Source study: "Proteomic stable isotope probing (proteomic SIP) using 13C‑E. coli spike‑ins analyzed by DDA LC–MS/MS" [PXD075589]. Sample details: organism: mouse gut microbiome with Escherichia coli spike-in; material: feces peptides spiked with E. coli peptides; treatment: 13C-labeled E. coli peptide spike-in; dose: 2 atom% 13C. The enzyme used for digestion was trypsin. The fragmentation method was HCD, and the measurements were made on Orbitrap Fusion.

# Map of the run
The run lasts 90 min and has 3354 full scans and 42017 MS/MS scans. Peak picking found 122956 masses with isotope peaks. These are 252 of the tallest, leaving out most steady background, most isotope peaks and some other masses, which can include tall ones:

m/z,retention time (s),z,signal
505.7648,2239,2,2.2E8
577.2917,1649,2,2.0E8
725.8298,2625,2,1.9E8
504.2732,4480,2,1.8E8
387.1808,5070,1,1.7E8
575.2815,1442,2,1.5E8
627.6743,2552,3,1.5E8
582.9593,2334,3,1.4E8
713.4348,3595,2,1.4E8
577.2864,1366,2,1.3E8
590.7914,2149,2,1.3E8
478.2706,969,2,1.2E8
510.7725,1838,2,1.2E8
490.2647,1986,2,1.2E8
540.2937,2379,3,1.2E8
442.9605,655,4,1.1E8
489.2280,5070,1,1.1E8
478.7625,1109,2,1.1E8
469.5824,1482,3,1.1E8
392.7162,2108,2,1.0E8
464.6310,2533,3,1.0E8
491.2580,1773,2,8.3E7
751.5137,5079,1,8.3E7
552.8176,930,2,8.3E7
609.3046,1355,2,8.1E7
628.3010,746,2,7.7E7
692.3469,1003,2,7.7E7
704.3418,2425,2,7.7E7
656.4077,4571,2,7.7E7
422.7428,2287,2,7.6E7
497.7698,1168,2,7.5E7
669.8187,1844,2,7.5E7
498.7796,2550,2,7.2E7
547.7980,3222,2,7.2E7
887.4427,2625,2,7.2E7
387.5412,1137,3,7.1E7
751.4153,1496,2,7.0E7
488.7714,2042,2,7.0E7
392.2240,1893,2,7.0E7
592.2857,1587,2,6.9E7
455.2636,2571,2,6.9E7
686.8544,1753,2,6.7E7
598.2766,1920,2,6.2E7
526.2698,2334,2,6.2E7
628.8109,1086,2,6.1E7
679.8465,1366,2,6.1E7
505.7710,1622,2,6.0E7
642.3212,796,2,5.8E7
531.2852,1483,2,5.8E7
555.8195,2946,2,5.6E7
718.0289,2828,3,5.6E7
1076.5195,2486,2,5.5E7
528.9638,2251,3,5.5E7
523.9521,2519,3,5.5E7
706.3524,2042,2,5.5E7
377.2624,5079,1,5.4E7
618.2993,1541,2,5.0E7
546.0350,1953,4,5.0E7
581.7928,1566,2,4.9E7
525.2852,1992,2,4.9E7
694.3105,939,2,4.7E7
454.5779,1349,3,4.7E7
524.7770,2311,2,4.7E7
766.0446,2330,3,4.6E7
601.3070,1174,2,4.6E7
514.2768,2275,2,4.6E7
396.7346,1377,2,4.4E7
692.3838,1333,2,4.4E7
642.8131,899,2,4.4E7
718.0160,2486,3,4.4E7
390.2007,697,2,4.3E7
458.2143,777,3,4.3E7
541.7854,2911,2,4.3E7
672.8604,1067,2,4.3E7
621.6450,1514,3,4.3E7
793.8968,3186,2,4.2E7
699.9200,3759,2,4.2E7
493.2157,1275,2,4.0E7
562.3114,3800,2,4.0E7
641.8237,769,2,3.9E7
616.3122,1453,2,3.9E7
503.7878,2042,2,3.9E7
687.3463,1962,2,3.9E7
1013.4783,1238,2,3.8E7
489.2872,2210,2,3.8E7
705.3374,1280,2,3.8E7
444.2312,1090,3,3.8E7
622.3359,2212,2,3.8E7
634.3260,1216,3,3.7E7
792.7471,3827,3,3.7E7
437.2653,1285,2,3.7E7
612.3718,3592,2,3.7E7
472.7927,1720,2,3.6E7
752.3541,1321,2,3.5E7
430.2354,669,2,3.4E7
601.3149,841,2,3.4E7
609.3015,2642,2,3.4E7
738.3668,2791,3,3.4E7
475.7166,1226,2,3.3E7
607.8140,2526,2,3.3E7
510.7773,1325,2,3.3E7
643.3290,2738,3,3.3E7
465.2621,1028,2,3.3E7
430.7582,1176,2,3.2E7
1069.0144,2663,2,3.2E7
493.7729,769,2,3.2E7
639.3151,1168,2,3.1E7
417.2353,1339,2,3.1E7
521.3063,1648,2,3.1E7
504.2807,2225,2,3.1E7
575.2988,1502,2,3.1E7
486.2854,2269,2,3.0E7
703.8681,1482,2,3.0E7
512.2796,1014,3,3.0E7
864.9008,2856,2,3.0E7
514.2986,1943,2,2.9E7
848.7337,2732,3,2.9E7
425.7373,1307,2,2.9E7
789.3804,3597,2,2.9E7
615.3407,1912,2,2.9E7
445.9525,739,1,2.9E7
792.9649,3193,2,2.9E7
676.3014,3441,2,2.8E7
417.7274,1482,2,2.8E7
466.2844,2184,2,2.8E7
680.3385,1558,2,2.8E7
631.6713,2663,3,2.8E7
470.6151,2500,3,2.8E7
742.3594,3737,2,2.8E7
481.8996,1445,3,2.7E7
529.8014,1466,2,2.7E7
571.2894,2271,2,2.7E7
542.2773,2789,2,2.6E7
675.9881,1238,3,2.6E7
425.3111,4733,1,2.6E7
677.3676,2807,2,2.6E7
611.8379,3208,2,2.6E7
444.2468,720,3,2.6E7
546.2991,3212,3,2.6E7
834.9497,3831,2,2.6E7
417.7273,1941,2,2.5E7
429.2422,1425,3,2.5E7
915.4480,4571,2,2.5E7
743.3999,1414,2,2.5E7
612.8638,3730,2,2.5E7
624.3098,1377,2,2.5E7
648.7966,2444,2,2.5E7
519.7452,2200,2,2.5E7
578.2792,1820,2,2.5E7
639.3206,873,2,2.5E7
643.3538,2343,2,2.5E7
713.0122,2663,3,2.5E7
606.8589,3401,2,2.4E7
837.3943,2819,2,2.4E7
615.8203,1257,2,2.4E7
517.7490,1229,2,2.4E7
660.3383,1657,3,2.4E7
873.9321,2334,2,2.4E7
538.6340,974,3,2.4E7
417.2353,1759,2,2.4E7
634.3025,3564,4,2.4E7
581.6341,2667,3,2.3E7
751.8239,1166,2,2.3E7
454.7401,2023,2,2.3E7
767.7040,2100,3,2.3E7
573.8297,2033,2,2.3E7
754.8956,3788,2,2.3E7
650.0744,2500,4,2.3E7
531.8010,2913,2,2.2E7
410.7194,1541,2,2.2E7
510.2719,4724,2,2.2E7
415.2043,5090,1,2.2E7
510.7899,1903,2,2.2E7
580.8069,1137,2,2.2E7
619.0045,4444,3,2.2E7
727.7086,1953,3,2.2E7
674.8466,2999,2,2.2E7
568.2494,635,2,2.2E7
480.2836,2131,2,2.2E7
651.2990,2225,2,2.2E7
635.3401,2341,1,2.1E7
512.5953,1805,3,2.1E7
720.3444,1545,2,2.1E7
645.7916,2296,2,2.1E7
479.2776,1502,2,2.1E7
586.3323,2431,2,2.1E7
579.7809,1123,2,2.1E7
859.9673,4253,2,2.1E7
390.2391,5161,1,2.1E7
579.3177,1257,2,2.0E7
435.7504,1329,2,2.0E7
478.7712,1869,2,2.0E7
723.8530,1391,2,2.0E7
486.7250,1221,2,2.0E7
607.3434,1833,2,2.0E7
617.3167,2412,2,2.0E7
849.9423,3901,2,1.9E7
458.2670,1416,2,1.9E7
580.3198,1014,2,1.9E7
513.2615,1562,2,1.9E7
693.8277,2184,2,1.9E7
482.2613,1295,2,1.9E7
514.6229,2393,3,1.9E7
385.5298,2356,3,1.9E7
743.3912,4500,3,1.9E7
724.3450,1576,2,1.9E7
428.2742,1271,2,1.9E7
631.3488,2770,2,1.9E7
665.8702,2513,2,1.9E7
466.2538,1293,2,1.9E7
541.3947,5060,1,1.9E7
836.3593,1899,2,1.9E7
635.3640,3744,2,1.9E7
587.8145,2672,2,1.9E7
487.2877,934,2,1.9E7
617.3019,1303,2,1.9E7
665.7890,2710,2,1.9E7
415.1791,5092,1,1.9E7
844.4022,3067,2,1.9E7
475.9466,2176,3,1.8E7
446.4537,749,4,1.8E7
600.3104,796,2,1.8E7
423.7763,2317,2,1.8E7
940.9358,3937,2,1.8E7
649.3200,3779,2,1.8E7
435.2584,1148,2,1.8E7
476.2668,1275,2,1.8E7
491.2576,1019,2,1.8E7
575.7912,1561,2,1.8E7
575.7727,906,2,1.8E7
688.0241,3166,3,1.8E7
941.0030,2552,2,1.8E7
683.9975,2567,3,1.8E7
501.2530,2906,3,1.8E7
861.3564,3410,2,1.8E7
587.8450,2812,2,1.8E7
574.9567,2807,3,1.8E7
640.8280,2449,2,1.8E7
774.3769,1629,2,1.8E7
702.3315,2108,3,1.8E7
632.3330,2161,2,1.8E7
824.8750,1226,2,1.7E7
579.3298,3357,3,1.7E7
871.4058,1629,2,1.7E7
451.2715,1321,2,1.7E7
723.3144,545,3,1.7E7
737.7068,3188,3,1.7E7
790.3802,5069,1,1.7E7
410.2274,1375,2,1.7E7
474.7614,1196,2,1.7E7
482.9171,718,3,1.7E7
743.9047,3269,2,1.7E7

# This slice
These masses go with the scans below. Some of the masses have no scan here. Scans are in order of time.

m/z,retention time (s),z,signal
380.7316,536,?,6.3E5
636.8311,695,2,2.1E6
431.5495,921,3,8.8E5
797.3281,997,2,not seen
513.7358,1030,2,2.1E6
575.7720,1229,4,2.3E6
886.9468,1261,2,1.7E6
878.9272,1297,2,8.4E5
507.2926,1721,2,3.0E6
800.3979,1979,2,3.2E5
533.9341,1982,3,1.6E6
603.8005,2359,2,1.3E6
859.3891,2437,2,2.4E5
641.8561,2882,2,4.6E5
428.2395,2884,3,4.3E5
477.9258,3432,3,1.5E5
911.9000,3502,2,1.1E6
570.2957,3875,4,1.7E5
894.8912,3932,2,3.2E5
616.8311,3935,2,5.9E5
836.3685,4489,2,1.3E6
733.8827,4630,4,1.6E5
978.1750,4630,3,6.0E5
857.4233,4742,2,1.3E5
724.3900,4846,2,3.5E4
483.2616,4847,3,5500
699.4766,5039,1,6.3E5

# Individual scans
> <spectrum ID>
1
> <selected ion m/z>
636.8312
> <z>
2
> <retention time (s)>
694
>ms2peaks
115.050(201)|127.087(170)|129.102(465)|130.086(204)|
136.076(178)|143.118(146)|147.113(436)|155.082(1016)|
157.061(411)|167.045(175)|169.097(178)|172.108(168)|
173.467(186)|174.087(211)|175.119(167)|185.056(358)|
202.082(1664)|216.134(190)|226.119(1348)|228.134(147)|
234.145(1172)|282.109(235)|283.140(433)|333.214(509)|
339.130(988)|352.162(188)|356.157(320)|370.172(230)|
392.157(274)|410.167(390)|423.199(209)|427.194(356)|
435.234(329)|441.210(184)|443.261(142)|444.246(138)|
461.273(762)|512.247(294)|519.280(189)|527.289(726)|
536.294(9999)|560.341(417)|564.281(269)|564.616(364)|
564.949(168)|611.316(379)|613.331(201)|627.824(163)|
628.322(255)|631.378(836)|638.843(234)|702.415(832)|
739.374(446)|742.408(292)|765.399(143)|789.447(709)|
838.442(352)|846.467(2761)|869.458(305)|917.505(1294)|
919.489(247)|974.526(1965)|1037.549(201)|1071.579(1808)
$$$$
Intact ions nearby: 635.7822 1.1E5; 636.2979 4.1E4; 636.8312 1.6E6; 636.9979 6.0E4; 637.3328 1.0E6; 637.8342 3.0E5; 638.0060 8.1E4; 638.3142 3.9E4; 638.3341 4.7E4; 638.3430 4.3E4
Peak annotations:
147.11: y1+
234.15: y2+
333.21: y3+
461.27: y4+
560.34: y5+
631.38: y6+
702.42: y7+
789.45: y8+
846.47: y9+
917.51: y10+
974.53: y11+
1071.58: y12+
536.29: y12++
202.08: b2+
356.16: b4+
427.19: b5+
129.10: y1-H2O+
130.09: y1-NH3+
216.13: y2-H2O+
443.26: y4-H2O+
444.25: y4-NH3+
527.29: y12-H2O++
185.06: b2-NH3+
282.11: b3-NH3+
339.13: b4-NH3+
410.17: b5-NH3+
174.09: a2+
627.82: prec-H2O++
628.32: prec-NH3++
127.09: internal PG-CO
155.08: internal PG
226.12: internal PGA
228.13: internal VQ
283.14: internal PGAG
370.17: internal PGAGS
441.21: internal PGAGSA
Matches: {"SNPGAGSAAVQVSK": "99%"}

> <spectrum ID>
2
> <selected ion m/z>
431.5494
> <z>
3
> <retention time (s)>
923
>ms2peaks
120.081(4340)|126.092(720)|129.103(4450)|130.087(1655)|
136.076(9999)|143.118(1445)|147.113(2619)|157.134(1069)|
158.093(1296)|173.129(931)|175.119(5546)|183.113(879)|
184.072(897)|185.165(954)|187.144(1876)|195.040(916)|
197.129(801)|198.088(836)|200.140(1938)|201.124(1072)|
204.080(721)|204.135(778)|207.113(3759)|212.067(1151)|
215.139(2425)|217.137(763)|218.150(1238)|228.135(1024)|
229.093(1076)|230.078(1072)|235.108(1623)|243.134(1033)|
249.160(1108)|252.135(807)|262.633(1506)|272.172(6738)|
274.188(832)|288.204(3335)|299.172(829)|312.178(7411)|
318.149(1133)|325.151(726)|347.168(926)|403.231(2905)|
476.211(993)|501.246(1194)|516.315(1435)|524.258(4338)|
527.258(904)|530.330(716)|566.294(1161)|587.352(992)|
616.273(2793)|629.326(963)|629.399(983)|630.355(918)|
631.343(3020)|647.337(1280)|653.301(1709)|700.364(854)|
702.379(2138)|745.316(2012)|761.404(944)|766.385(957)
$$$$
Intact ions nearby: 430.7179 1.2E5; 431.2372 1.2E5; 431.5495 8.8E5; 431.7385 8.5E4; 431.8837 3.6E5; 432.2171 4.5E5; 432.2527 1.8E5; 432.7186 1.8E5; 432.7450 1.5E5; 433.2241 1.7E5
Peak annotations:
175.12: y1+
312.18: y2+
524.26: y4+
262.63: y4++
653.30: y5+
766.39: y6+
229.09: b2+
527.26: b5+
158.09: y1-NH3+
318.15: y5-H2O++
212.07: b2-NH3+
325.15: b3-NH3+
299.17: internal LNA
Matches: {"NNLNALEPDHR": "99%"}

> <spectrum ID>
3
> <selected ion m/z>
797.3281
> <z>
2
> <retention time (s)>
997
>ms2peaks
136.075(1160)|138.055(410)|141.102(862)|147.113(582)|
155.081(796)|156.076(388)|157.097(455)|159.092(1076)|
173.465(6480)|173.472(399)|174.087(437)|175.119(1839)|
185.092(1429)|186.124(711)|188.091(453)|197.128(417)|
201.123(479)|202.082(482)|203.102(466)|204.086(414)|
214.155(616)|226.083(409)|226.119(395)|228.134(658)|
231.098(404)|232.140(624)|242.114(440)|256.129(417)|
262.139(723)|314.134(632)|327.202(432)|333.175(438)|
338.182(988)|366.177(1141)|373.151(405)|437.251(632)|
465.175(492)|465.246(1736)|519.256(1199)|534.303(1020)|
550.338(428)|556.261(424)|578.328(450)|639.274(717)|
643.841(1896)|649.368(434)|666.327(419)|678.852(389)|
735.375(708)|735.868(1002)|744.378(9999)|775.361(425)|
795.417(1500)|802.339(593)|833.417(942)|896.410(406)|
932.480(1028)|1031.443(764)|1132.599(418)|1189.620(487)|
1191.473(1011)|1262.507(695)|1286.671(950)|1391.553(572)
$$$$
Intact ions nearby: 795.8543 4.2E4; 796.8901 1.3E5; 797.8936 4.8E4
Peak annotations:
175.12: y1+
232.14: y2+
639.27: y5+
802.34: y6+
1031.44: y8+
1191.47: y9+
1262.51: y10+
1391.55: y11+
203.10: b2+
185.09: b2-H2O+
314.13: b3-H2O+
136.08: immonium Y
Matches: {"TTEAC[+57.0215]TQYYEDGR": "99%"}

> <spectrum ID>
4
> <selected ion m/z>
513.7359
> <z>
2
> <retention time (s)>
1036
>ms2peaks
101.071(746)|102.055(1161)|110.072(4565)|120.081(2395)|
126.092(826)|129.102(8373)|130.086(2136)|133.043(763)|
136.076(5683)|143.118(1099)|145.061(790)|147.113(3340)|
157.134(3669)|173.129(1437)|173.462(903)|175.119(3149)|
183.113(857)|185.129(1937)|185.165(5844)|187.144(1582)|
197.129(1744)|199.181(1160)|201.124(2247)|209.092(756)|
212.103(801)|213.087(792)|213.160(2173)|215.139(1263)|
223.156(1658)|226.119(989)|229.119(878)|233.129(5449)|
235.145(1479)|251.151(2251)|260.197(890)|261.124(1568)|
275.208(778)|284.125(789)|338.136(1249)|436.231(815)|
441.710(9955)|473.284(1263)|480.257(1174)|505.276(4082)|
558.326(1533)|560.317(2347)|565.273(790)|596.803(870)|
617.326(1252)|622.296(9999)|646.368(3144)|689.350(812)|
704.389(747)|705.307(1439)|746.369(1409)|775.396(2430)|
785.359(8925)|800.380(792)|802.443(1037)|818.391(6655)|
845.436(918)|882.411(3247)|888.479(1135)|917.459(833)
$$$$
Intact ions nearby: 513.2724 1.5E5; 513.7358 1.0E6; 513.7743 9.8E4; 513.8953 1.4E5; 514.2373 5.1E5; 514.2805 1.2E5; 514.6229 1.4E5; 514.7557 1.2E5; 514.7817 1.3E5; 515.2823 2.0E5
Peak annotations:
175.12: y1+
436.23: y3+
565.27: y4+
622.30: y5+
785.36: y6+
882.41: y7+
441.71: y7++
145.06: b2+
102.06: immonium E
120.08: immonium F
136.08: immonium Y
Matches: {"GSPYGENFR": "99%"}

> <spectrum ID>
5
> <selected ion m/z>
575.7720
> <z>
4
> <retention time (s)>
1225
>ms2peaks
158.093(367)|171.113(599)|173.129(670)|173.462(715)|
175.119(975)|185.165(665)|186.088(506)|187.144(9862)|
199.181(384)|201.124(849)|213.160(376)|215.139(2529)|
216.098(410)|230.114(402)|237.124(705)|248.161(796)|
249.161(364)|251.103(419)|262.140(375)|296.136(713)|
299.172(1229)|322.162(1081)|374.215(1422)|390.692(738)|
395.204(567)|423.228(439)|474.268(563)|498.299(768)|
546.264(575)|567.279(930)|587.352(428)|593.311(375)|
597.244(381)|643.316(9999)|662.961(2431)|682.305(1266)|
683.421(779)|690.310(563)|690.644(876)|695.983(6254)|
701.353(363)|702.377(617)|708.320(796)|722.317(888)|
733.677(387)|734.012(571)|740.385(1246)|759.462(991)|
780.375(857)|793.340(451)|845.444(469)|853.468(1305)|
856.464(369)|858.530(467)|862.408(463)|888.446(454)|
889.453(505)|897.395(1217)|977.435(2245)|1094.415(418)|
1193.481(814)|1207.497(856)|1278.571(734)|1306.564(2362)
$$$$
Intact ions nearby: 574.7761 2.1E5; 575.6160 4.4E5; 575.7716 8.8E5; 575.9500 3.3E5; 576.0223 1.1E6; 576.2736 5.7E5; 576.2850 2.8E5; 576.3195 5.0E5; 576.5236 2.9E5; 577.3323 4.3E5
Peak annotations:
175.12: y1+
374.22: y3+
546.26: y5+
643.32: y6+
322.16: y6++
780.38: y7+
390.69: y7++
662.96: y17+++
695.98: y18+++
733.68: y19+++
215.14: b2+
158.09: y1-NH3+
187.14: a2+
185.17: internal LV-CO
213.16: internal LV
251.10: internal SY
734.01: y19+++ M+1
Matches: {"TLVNNDDRDSYNLHPGDAQR": "90%"}

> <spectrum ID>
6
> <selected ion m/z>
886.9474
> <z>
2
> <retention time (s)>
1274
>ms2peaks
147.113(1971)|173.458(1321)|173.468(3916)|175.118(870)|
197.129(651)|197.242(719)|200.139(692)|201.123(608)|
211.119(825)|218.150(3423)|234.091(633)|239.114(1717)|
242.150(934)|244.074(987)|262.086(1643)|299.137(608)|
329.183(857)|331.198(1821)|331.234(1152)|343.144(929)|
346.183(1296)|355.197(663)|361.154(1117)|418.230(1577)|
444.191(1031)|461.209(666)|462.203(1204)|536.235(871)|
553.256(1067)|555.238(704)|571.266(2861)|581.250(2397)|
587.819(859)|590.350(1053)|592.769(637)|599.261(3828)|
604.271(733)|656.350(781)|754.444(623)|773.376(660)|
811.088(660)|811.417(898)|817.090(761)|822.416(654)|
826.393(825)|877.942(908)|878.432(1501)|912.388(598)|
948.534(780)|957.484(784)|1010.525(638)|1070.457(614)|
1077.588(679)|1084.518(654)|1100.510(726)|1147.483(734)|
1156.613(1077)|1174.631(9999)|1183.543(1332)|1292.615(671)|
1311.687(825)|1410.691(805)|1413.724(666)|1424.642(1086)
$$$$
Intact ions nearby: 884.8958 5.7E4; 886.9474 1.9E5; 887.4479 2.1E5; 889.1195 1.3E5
Peak annotations:
147.11: y1+
218.15: y2+
331.23: y3+
590.35: y6+
948.53: y10+
1077.59: y11+
1174.63: y12+
587.82: y12++
1311.69: y13+
656.35: y13++
262.09: b2+
361.15: b3+
462.20: b4+
599.26: b5+
912.39: b8+
1070.46: b10+
1183.54: b11+
200.14: y2-H2O+
201.12: y2-NH3+
1156.61: y12-H2O+
244.07: b2-H2O+
343.14: b3-H2O+
444.19: b4-H2O+
581.25: b5-H2O+
1424.64: b14-H2O+
234.09: a2+
571.27: a5+
877.94: prec-H2O++
878.43: prec-NH3++
211.12: internal TH-CO
239.11: internal TH
Matches: {"C[+57.0215]TVTHPESGTLTGTIAK": "99%"}

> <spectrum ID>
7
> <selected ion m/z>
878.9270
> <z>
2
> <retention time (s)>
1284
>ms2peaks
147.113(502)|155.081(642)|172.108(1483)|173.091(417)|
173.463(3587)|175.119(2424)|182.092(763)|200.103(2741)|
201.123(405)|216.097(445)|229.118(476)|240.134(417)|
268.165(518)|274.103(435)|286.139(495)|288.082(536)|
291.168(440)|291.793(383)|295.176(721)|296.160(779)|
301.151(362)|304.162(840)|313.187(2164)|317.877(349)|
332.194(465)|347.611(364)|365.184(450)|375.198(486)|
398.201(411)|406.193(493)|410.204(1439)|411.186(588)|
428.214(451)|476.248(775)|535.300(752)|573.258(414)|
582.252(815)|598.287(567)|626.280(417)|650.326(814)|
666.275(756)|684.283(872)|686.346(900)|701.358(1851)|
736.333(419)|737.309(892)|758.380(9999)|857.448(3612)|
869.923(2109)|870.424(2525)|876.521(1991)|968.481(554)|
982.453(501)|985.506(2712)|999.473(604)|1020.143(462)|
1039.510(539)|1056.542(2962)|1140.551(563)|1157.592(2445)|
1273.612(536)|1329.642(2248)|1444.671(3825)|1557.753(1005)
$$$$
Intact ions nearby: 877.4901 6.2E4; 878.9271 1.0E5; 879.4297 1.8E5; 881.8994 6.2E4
Peak annotations:
175.12: y1+
304.16: y2+
375.20: y3+
476.25: y4+
701.36: y6+
758.38: y7+
857.45: y8+
985.51: y9+
1056.54: y10+
1157.59: y11+
1329.64: y13+
1444.67: y14+
1557.75: y15+
200.10: b2+
313.19: b3+
428.21: b4+
999.47: b10+
968.48: y9-NH3+
1039.51: y10-NH3+
182.09: b2-H2O+
295.18: b3-H2O+
296.16: b3-NH3+
410.20: b4-H2O+
411.19: b4-NH3+
582.25: b6-H2O+
684.28: b7-NH3+
982.45: b10-NH3+
172.11: a2+
869.92: prec-H2O++
155.08: internal GP
173.09: internal TA
201.12: internal ID-CO
229.12: internal ID
274.10: internal GDT
286.14: internal IDG
288.08: internal DGD
301.15: internal TAQ
398.20: internal PQTA
870.42: prec-H2O++ M+1
Matches: {"QAIDGDTAQVGPQTAER": "99%"}

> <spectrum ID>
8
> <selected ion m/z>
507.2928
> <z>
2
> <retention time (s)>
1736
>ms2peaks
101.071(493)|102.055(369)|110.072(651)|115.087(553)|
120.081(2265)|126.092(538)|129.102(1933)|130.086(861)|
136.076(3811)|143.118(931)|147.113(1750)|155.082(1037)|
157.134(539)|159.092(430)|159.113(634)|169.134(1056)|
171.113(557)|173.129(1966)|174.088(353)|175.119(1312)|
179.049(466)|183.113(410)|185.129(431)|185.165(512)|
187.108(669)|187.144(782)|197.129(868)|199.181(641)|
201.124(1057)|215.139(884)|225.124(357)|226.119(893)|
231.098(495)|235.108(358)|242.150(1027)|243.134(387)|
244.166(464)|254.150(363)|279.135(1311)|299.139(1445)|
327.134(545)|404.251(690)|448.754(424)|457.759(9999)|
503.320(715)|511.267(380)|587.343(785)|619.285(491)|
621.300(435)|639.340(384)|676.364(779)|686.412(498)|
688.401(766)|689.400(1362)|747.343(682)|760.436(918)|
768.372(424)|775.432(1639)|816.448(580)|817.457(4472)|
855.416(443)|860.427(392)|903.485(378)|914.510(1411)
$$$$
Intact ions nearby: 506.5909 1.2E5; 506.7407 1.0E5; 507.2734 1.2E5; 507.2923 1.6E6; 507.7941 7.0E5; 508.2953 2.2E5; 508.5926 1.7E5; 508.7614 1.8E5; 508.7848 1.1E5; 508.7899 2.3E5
Peak annotations:
147.11: y1+
404.25: y4+
503.32: y5+
689.40: y6+
760.44: y7+
817.46: y8+
914.51: y9+
457.76: y9++
197.13: b2+
254.15: b3+
511.27: b5+
129.10: y1-H2O+
130.09: y1-NH3+
448.75: y9-H2O++
169.13: a2+
226.12: internal PGA
159.09: immonium W
Matches: {"VPGAWVGTVK": "99%"}

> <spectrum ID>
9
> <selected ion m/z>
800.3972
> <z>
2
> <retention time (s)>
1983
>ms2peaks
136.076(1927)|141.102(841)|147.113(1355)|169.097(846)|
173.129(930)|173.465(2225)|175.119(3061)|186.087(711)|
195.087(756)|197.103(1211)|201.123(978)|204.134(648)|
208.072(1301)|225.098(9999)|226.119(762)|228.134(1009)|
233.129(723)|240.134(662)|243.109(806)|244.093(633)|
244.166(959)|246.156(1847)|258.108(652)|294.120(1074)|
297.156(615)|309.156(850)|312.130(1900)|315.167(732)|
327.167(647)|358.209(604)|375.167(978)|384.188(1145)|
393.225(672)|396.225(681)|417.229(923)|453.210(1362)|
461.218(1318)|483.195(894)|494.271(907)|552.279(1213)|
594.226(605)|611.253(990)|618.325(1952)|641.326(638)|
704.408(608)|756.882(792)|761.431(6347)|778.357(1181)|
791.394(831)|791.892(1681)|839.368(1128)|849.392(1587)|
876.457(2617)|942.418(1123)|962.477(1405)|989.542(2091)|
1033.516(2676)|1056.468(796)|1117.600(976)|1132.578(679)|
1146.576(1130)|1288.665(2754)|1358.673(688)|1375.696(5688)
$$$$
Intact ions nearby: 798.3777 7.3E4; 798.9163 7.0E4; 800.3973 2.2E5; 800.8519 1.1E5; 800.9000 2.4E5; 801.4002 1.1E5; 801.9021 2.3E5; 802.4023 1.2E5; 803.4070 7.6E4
Peak annotations:
175.12: y1+
393.23: y3+
494.27: y4+
704.41: y6+
761.43: y7+
876.46: y8+
989.54: y9+
1117.60: y10+
1288.67: y12+
1375.70: y13+
756.88: y14++
225.10: b2+
312.13: b3+
483.20: b5+
611.25: b6+
839.37: b8+
1358.67: y13-NH3+
294.12: b3-H2O+
594.23: b6-NH3+
197.10: a2+
791.39: prec-H2O++
791.89: prec-NH3++
243.11: internal NQ
Matches: {"SHSGNQLDGPITAFR": "99%"}

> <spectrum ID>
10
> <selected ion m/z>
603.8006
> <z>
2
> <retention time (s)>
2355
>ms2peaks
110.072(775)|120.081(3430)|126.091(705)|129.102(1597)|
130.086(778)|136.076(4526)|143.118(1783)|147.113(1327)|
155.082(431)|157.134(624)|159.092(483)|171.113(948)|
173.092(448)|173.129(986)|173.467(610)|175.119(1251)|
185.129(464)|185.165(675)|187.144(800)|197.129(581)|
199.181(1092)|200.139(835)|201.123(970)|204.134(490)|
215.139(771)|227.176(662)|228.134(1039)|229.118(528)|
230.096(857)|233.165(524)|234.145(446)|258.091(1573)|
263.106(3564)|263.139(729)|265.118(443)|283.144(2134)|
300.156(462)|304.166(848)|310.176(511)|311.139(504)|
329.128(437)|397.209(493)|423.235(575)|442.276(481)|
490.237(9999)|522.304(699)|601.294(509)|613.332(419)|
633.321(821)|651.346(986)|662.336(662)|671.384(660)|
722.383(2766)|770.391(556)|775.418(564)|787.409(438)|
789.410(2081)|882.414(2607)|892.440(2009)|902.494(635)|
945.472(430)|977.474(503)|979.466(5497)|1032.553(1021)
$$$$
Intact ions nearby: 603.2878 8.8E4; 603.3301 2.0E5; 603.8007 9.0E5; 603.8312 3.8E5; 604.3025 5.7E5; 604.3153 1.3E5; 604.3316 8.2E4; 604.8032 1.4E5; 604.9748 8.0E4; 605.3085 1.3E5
Peak annotations:
175.12: y1+
423.24: y3+
522.30: y4+
651.35: y5+
722.38: y6+
882.41: y7+
979.47: y8+
490.24: y8++
228.13: b3+
200.14: a3+
300.16: internal AEV
329.13: internal PC[+57.0215]A
120.08: immonium F
Matches: {"GGLPC[+57.0215]AEVTFR": "99%"}

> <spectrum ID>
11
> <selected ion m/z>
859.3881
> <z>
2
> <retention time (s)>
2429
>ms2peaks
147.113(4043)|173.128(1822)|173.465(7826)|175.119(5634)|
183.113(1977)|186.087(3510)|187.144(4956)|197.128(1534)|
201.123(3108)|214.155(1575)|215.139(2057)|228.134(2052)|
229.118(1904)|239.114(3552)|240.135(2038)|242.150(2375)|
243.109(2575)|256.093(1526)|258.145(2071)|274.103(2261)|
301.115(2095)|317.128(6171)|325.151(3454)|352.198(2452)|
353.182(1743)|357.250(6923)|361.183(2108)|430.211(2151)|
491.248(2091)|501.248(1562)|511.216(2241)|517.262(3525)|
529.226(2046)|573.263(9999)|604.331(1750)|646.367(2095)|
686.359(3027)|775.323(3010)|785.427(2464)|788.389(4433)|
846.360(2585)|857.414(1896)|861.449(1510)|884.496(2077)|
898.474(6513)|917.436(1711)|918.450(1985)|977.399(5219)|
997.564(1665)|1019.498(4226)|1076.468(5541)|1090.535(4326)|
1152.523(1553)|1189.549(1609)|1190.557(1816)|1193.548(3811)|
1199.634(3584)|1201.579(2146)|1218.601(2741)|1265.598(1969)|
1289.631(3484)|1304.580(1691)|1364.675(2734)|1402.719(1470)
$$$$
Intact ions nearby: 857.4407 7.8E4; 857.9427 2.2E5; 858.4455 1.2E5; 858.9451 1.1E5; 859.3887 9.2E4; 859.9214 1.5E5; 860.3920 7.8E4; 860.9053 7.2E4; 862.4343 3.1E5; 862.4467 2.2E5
Peak annotations:
175.12: y1+
361.18: y3+
573.26: y5+
775.32: y7+
846.36: y8+
977.40: y9+
1076.47: y10+
1189.55: y11+
1304.58: y12+
229.12: b2+
529.23: b5+
325.15: b3-H2O+
511.22: b5-H2O+
201.12: a2+
256.09: internal ASD-H2O
274.10: internal ASD
301.12: internal NAD
1190.56: y11+ M+1
Matches: {"EVNADIVMASDPDADR": "99%"}

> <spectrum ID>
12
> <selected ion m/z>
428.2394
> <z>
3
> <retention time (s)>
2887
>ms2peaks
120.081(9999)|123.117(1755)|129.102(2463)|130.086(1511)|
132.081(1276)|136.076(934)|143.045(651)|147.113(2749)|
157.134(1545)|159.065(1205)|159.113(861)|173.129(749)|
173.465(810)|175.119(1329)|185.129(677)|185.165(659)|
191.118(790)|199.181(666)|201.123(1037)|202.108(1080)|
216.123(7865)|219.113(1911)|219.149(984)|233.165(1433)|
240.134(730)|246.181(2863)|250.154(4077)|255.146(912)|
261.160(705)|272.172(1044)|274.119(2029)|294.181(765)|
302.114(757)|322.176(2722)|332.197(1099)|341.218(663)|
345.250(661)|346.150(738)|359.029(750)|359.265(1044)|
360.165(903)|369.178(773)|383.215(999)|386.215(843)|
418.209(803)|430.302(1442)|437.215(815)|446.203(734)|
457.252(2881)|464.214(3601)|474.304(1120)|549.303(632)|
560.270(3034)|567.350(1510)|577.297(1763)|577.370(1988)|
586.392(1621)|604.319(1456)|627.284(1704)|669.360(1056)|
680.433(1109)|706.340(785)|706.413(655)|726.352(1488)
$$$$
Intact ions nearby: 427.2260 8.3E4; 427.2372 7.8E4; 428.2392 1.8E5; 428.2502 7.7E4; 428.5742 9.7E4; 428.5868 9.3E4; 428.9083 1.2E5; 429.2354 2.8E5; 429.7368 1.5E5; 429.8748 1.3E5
Peak annotations:
147.11: y1+
246.18: y2+
359.27: y3+
430.30: y4+
577.37: y5+
706.41: y6+
549.30: y9++
464.21: b4+
577.30: b5+
706.34: b6+
129.10: y1-H2O+
130.09: y1-NH3+
446.20: b4-H2O+
560.27: b5-NH3+
332.20: internal FAL
120.08: immonium F
136.08: immonium Y
Matches: {"KGYDIEFALVK": "99%"}

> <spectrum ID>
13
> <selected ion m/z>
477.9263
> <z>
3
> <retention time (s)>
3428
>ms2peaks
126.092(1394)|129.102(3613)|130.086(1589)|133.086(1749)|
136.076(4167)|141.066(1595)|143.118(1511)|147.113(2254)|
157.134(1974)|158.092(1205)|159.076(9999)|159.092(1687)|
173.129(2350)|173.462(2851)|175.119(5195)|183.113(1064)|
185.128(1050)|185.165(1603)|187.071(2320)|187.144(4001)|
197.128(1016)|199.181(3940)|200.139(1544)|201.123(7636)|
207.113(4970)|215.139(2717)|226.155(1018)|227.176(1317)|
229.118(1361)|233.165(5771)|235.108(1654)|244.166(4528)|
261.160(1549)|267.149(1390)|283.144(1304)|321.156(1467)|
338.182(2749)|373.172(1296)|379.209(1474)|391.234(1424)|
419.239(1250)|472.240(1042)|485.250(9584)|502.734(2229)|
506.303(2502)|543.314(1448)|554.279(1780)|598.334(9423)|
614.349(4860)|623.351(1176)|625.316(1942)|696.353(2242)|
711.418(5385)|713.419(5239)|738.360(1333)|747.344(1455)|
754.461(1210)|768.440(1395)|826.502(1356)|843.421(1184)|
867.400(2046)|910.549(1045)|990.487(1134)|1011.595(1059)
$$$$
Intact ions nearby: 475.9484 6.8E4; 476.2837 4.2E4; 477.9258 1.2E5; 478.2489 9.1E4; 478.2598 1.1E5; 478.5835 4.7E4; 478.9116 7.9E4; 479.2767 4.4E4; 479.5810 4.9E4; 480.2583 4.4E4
Peak annotations:
147.11: y1+
244.17: y2+
391.23: y3+
754.46: y6+
910.55: y8+
1011.60: y9+
506.30: y9++
623.35: y11++
187.07: b2+
129.10: y1-H2O+
130.09: y1-NH3+
226.16: y2-H2O+
614.35: y11-H2O++
159.08: a2+
Matches: {"DASFTGVHILFPK": "99%"}

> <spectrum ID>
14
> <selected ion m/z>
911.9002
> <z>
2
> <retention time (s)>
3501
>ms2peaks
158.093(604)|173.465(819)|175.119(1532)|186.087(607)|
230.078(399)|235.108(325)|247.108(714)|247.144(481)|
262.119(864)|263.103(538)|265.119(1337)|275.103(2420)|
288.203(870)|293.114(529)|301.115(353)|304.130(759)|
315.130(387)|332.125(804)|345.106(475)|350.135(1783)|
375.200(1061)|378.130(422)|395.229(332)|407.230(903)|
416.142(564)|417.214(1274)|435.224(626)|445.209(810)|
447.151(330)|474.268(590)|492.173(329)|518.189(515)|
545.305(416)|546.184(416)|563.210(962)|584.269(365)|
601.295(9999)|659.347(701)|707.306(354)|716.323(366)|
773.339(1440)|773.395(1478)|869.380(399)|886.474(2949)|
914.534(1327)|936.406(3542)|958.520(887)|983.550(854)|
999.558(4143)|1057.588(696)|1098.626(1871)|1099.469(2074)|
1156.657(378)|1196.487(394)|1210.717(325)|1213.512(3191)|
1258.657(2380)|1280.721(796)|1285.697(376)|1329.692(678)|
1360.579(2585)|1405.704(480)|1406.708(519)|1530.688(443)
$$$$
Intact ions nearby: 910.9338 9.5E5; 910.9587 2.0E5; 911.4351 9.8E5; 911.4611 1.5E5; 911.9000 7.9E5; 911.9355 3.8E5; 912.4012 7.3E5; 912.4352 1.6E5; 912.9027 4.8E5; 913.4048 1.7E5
Peak annotations:
175.12: y1+
375.20: y3+
601.30: y5+
716.32: y6+
773.34: y7+
936.41: y8+
1099.47: y9+
1213.51: y10+
1360.58: y11+
1530.69: y13+
293.11: b2+
350.14: b3+
158.09: y1-NH3+
584.27: y5-NH3+
1196.49: y10-NH3+
275.10: b2-H2O+
332.13: b3-H2O+
445.21: b4-H2O+
707.31: b6-NH3+
869.38: b7-H2O+
265.12: a2+
262.12: internal FN
Matches: {"EYGLFNYYGDPEAER": "99%"}
Probably co-isolated: FDDNAC[+57.0215]VLLNNAGEIR, charge 2, m/z 910.93; its peaks: b2+ 263.10, y2+ 288.20, b3+ 378.13, y4+ 474.27, b4+ 492.17, y5+ 545.31, b5+ 563.21, y6+ 659.35, y7+ 773.40, y8+ 886.47, y9+ 999.56, y10+ 1098.63, y11+ 1258.66, y12+ 1329.69

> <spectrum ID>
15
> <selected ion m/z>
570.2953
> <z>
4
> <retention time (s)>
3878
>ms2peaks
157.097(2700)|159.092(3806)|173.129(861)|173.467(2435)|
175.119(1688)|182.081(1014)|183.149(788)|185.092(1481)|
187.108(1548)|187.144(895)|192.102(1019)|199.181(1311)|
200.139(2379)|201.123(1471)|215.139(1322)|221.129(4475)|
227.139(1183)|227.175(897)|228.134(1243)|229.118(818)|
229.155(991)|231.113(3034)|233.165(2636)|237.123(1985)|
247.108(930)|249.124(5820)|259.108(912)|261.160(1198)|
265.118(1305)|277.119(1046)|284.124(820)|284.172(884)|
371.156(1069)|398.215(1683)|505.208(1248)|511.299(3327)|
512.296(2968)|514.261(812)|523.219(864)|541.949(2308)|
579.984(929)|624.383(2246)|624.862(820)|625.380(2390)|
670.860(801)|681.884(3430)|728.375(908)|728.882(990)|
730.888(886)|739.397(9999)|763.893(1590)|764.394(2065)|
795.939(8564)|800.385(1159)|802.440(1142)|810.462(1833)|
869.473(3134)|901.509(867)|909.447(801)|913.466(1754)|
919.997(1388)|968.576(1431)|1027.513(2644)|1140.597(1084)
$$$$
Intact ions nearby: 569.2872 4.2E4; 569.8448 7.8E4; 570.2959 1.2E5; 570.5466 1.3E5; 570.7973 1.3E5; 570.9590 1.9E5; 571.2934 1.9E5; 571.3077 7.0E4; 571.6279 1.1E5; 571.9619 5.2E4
Peak annotations:
175.12: y1+
512.30: y4+
625.38: y5+
624.86: y10++
681.88: y11++
739.40: y12++
795.94: y13++
869.47: y14++
579.98: y14+++
920.00: y15++
277.12: b2+
730.89: y12-NH3++
259.11: b2-H2O+
523.22: b4-H2O+
249.12: a2+
Matches: {"EFYTFLDNERPQILSHIR": "99%"}
Probably co-isolated: SPADSILGC[+57.0215]WIINHK, charge 3, m/z 570.96; its peaks: b2+ 185.09, y2+ 284.17, b4+ 371.16, y3+ 398.22, y4+ 511.30, y5+ 624.38, y6+ 810.46, y8+ 1027.51, y9+ 1140.60

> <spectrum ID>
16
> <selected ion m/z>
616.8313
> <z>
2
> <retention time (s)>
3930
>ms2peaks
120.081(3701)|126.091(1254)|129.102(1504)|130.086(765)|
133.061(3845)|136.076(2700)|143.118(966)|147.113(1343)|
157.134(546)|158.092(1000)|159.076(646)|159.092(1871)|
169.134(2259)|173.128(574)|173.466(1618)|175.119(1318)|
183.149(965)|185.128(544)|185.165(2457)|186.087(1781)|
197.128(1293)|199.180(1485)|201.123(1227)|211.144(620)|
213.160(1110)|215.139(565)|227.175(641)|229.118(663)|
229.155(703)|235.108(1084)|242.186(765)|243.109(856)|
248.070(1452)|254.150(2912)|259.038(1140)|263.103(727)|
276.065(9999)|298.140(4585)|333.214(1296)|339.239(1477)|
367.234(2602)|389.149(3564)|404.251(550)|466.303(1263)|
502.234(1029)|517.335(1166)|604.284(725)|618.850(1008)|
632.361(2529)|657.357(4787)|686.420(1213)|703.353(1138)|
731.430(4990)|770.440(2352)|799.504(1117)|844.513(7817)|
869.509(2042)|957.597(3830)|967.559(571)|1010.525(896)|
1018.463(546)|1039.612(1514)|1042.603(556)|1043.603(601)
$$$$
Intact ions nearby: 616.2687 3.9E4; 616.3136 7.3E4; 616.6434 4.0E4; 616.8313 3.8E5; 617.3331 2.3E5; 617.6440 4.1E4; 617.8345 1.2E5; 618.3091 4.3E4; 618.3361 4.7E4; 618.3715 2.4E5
Peak annotations:
147.11: y1+
333.21: y3+
404.25: y4+
517.34: y5+
632.36: y6+
731.43: y7+
844.51: y8+
957.60: y9+
276.07: b2+
389.15: b3+
502.23: b4+
129.10: y1-H2O+
130.09: y1-NH3+
229.16: y2-NH3+
248.07: a2+
Matches: {"DC[+57.0215]ILVDLASVK": "99%"}

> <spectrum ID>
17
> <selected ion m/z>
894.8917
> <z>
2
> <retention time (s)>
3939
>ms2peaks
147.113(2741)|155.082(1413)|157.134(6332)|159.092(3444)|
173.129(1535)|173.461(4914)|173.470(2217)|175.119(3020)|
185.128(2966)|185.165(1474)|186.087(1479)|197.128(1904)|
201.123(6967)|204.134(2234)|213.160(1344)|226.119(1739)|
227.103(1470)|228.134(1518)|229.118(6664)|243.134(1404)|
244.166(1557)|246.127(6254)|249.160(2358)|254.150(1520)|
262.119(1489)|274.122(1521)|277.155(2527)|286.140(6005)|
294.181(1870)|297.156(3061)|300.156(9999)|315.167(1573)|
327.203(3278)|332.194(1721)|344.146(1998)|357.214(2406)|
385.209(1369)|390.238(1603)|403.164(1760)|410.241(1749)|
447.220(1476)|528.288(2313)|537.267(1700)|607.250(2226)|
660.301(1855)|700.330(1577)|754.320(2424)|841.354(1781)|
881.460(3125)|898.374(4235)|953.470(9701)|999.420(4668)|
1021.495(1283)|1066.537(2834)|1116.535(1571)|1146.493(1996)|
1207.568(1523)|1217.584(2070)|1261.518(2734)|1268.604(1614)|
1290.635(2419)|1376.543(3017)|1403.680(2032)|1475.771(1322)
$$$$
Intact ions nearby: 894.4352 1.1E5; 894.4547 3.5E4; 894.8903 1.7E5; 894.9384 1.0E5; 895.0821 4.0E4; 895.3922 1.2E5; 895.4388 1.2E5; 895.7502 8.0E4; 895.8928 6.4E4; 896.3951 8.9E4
Peak annotations:
147.11: y1+
204.13: y2+
332.19: y3+
447.22: y4+
607.25: y5+
754.32: y6+
841.35: y7+
898.37: y8+
999.42: y9+
1146.49: y10+
1261.52: y11+
1376.54: y12+
185.13: b2+
300.16: b3+
315.17: y3-NH3+
157.13: a2+
344.15: internal DLD
Matches: {"AIDLDDFTGSFC[+57.0215]DQGK": "99%"}

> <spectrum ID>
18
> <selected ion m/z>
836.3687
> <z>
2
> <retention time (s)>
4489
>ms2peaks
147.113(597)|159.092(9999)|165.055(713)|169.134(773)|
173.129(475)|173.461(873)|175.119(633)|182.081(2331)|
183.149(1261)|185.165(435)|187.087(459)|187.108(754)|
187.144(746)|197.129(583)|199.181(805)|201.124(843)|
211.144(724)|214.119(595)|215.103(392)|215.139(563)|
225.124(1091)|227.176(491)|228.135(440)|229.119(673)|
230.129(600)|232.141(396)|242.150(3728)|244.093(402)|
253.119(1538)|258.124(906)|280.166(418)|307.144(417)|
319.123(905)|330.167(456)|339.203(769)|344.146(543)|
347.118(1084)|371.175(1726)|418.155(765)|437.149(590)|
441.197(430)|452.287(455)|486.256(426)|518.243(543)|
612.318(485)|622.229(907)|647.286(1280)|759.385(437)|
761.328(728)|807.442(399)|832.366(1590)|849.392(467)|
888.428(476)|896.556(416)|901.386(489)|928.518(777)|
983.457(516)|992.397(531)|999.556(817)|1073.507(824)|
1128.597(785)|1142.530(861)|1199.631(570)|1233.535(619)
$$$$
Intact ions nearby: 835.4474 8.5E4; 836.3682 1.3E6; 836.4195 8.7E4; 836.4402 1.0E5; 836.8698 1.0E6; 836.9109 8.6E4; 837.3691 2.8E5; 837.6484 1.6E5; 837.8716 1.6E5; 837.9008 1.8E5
Peak annotations:
182.08: y1+
253.12: y2+
242.15: b2+
339.20: b3+
452.29: b4+
612.32: b5+
759.39: b6+
888.43: b7+
1073.51: b9+
1233.54: b10+
225.12: b2-NH3+
371.18: internal PIC[+57.0215]
418.16: internal AC[+57.0215]W
437.15: internal C[+57.0215]FE
518.24: internal PIC[+57.0215]F
647.29: internal PIC[+57.0215]FE
761.33: internal PIC[+57.0215]FEN
159.09: immonium W
Matches: {"IQPIC[+57.0215]FENAC[+57.0215]WAY": "99%"}

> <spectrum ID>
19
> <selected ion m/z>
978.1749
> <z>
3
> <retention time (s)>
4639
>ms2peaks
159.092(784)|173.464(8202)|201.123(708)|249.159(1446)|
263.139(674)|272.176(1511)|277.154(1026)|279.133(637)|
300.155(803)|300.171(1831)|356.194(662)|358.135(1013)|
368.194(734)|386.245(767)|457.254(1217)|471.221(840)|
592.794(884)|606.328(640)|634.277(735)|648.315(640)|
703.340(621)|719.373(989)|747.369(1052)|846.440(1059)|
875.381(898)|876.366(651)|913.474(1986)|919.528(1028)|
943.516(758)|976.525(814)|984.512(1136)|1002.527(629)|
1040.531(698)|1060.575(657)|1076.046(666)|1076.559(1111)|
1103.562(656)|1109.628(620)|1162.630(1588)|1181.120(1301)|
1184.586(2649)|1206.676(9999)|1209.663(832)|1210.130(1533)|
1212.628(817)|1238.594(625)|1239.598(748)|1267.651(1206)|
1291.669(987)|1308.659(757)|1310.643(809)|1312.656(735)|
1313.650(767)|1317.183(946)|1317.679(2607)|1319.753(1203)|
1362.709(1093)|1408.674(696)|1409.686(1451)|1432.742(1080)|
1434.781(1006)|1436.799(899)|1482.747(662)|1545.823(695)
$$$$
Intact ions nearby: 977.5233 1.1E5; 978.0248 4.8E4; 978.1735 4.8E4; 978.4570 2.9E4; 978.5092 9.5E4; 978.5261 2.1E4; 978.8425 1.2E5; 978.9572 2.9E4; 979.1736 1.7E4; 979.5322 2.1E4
Peak annotations:
875.38: y7+
1184.59: y10+
592.79: y10++
1312.66: y11+
1482.75: y13+
1040.53: y18++
1076.05: y19++
1181.12: y21++
1317.18: y24++
300.17: b2+
648.32: y11-NH3++
1308.66: y24-NH3++
1432.74: b13-H2O+
272.18: a2+
300.16: internal AEV
159.09: immonium W
1313.65: y11+ M+1
1317.68: y24++ M+1
Matches: {"LWTNGPIAEVLQQGLQPIVNHTTC[+57.0215]SR": "90%"}

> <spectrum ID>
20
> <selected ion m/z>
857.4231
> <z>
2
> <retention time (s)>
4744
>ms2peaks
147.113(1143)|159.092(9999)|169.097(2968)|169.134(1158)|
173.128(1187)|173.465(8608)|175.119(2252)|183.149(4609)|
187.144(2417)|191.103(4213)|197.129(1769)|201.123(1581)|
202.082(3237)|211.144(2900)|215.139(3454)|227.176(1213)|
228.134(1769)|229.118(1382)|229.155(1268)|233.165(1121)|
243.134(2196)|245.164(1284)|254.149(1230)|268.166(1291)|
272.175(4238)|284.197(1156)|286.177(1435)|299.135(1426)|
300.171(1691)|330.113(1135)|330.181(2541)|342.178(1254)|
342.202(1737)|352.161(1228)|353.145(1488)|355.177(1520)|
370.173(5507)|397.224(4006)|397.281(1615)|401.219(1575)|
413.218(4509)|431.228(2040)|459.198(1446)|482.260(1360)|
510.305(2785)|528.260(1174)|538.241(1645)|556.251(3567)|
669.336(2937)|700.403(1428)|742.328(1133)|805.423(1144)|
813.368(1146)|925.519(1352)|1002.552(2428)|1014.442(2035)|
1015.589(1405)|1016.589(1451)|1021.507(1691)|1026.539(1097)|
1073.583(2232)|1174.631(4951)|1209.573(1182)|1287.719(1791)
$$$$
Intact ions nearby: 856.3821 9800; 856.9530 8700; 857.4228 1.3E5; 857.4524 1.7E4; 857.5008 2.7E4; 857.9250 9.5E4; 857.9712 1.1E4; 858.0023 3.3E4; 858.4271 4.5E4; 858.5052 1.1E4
Peak annotations:
191.10: y2+
700.40: y6+
202.08: b2+
299.14: b3+
370.17: b4+
556.25: b5+
742.33: b6+
1014.44: b9+
286.18: y3-H2O+
352.16: b4-H2O+
353.15: b4-NH3+
538.24: b5-H2O+
342.18: a4+
528.26: a5+
355.18: internal PAW
397.22: internal PIW
401.22: internal WLT
459.20: internal WSGQ
510.31: internal PIWL
159.09: immonium W
Matches: {"SNPAWWSGQPIWLTA": "99%"}

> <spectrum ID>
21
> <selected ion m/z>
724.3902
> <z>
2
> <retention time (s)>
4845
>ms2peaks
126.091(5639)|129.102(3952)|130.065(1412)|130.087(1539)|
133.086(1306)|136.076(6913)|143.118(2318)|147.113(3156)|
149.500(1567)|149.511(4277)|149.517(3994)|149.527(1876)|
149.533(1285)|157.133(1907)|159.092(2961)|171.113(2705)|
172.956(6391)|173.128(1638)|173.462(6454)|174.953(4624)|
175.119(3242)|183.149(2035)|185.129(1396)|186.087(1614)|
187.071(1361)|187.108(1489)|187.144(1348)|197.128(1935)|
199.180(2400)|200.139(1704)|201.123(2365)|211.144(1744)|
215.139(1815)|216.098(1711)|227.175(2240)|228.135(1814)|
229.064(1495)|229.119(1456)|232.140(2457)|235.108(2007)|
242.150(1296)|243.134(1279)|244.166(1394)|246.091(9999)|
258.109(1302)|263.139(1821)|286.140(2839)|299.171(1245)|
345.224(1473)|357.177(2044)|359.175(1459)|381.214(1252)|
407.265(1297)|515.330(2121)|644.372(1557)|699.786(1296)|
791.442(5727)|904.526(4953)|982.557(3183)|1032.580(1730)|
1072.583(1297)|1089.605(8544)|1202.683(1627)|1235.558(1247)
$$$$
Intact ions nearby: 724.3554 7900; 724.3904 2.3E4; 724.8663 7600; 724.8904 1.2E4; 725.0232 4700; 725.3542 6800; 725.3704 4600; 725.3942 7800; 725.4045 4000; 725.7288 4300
Peak annotations:
175.12: y1+
232.14: y2+
345.22: y3+
515.33: y5+
644.37: y6+
791.44: y7+
904.53: y8+
1032.58: y9+
1089.61: y10+
1202.68: y11+
246.09: b2+
359.18: b3+
1072.58: y10-NH3+
229.06: b2-NH3+
299.17: internal IGQ
Matches: {"MNIGQIFEAVLGR": "99%"}

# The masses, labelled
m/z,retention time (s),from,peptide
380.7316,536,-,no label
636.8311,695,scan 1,SNPGAGSAAVQVSK
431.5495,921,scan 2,NNLNALEPDHR
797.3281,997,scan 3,TTEAC[+57.0215]TQYYEDGR
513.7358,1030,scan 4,GSPYGENFR
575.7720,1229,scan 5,TLVNNDDRDSYNLHPGDAQR
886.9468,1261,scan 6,C[+57.0215]TVTHPESGTLTGTIAK
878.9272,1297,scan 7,QAIDGDTAQVGPQTAER
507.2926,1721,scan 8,VPGAWVGTVK
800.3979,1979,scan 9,SHSGNQLDGPITAFR
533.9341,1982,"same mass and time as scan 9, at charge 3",SHSGNQLDGPITAFR
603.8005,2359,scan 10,GGLPC[+57.0215]AEVTFR
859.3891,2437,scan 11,EVNADIVMASDPDADR
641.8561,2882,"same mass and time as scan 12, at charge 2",KGYDIEFALVK
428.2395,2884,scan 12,KGYDIEFALVK
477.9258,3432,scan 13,DASFTGVHILFPK
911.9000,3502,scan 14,EYGLFNYYGDPEAER
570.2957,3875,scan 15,EFYTFLDNERPQILSHIR
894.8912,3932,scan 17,AIDLDDFTGSFC[+57.0215]DQGK
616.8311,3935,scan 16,DC[+57.0215]ILVDLASVK
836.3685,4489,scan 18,IQPIC[+57.0215]FENAC[+57.0215]WAY
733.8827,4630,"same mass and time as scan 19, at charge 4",LWTNGPIAEVLQQGLQPIVNHTTC[+57.0215]SR
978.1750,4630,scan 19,LWTNGPIAEVLQQGLQPIVNHTTC[+57.0215]SR
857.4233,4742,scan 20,SNPAWWSGQPIWLTA
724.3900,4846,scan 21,MNIGQIFEAVLGR
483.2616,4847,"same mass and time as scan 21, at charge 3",MNIGQIFEAVLGR
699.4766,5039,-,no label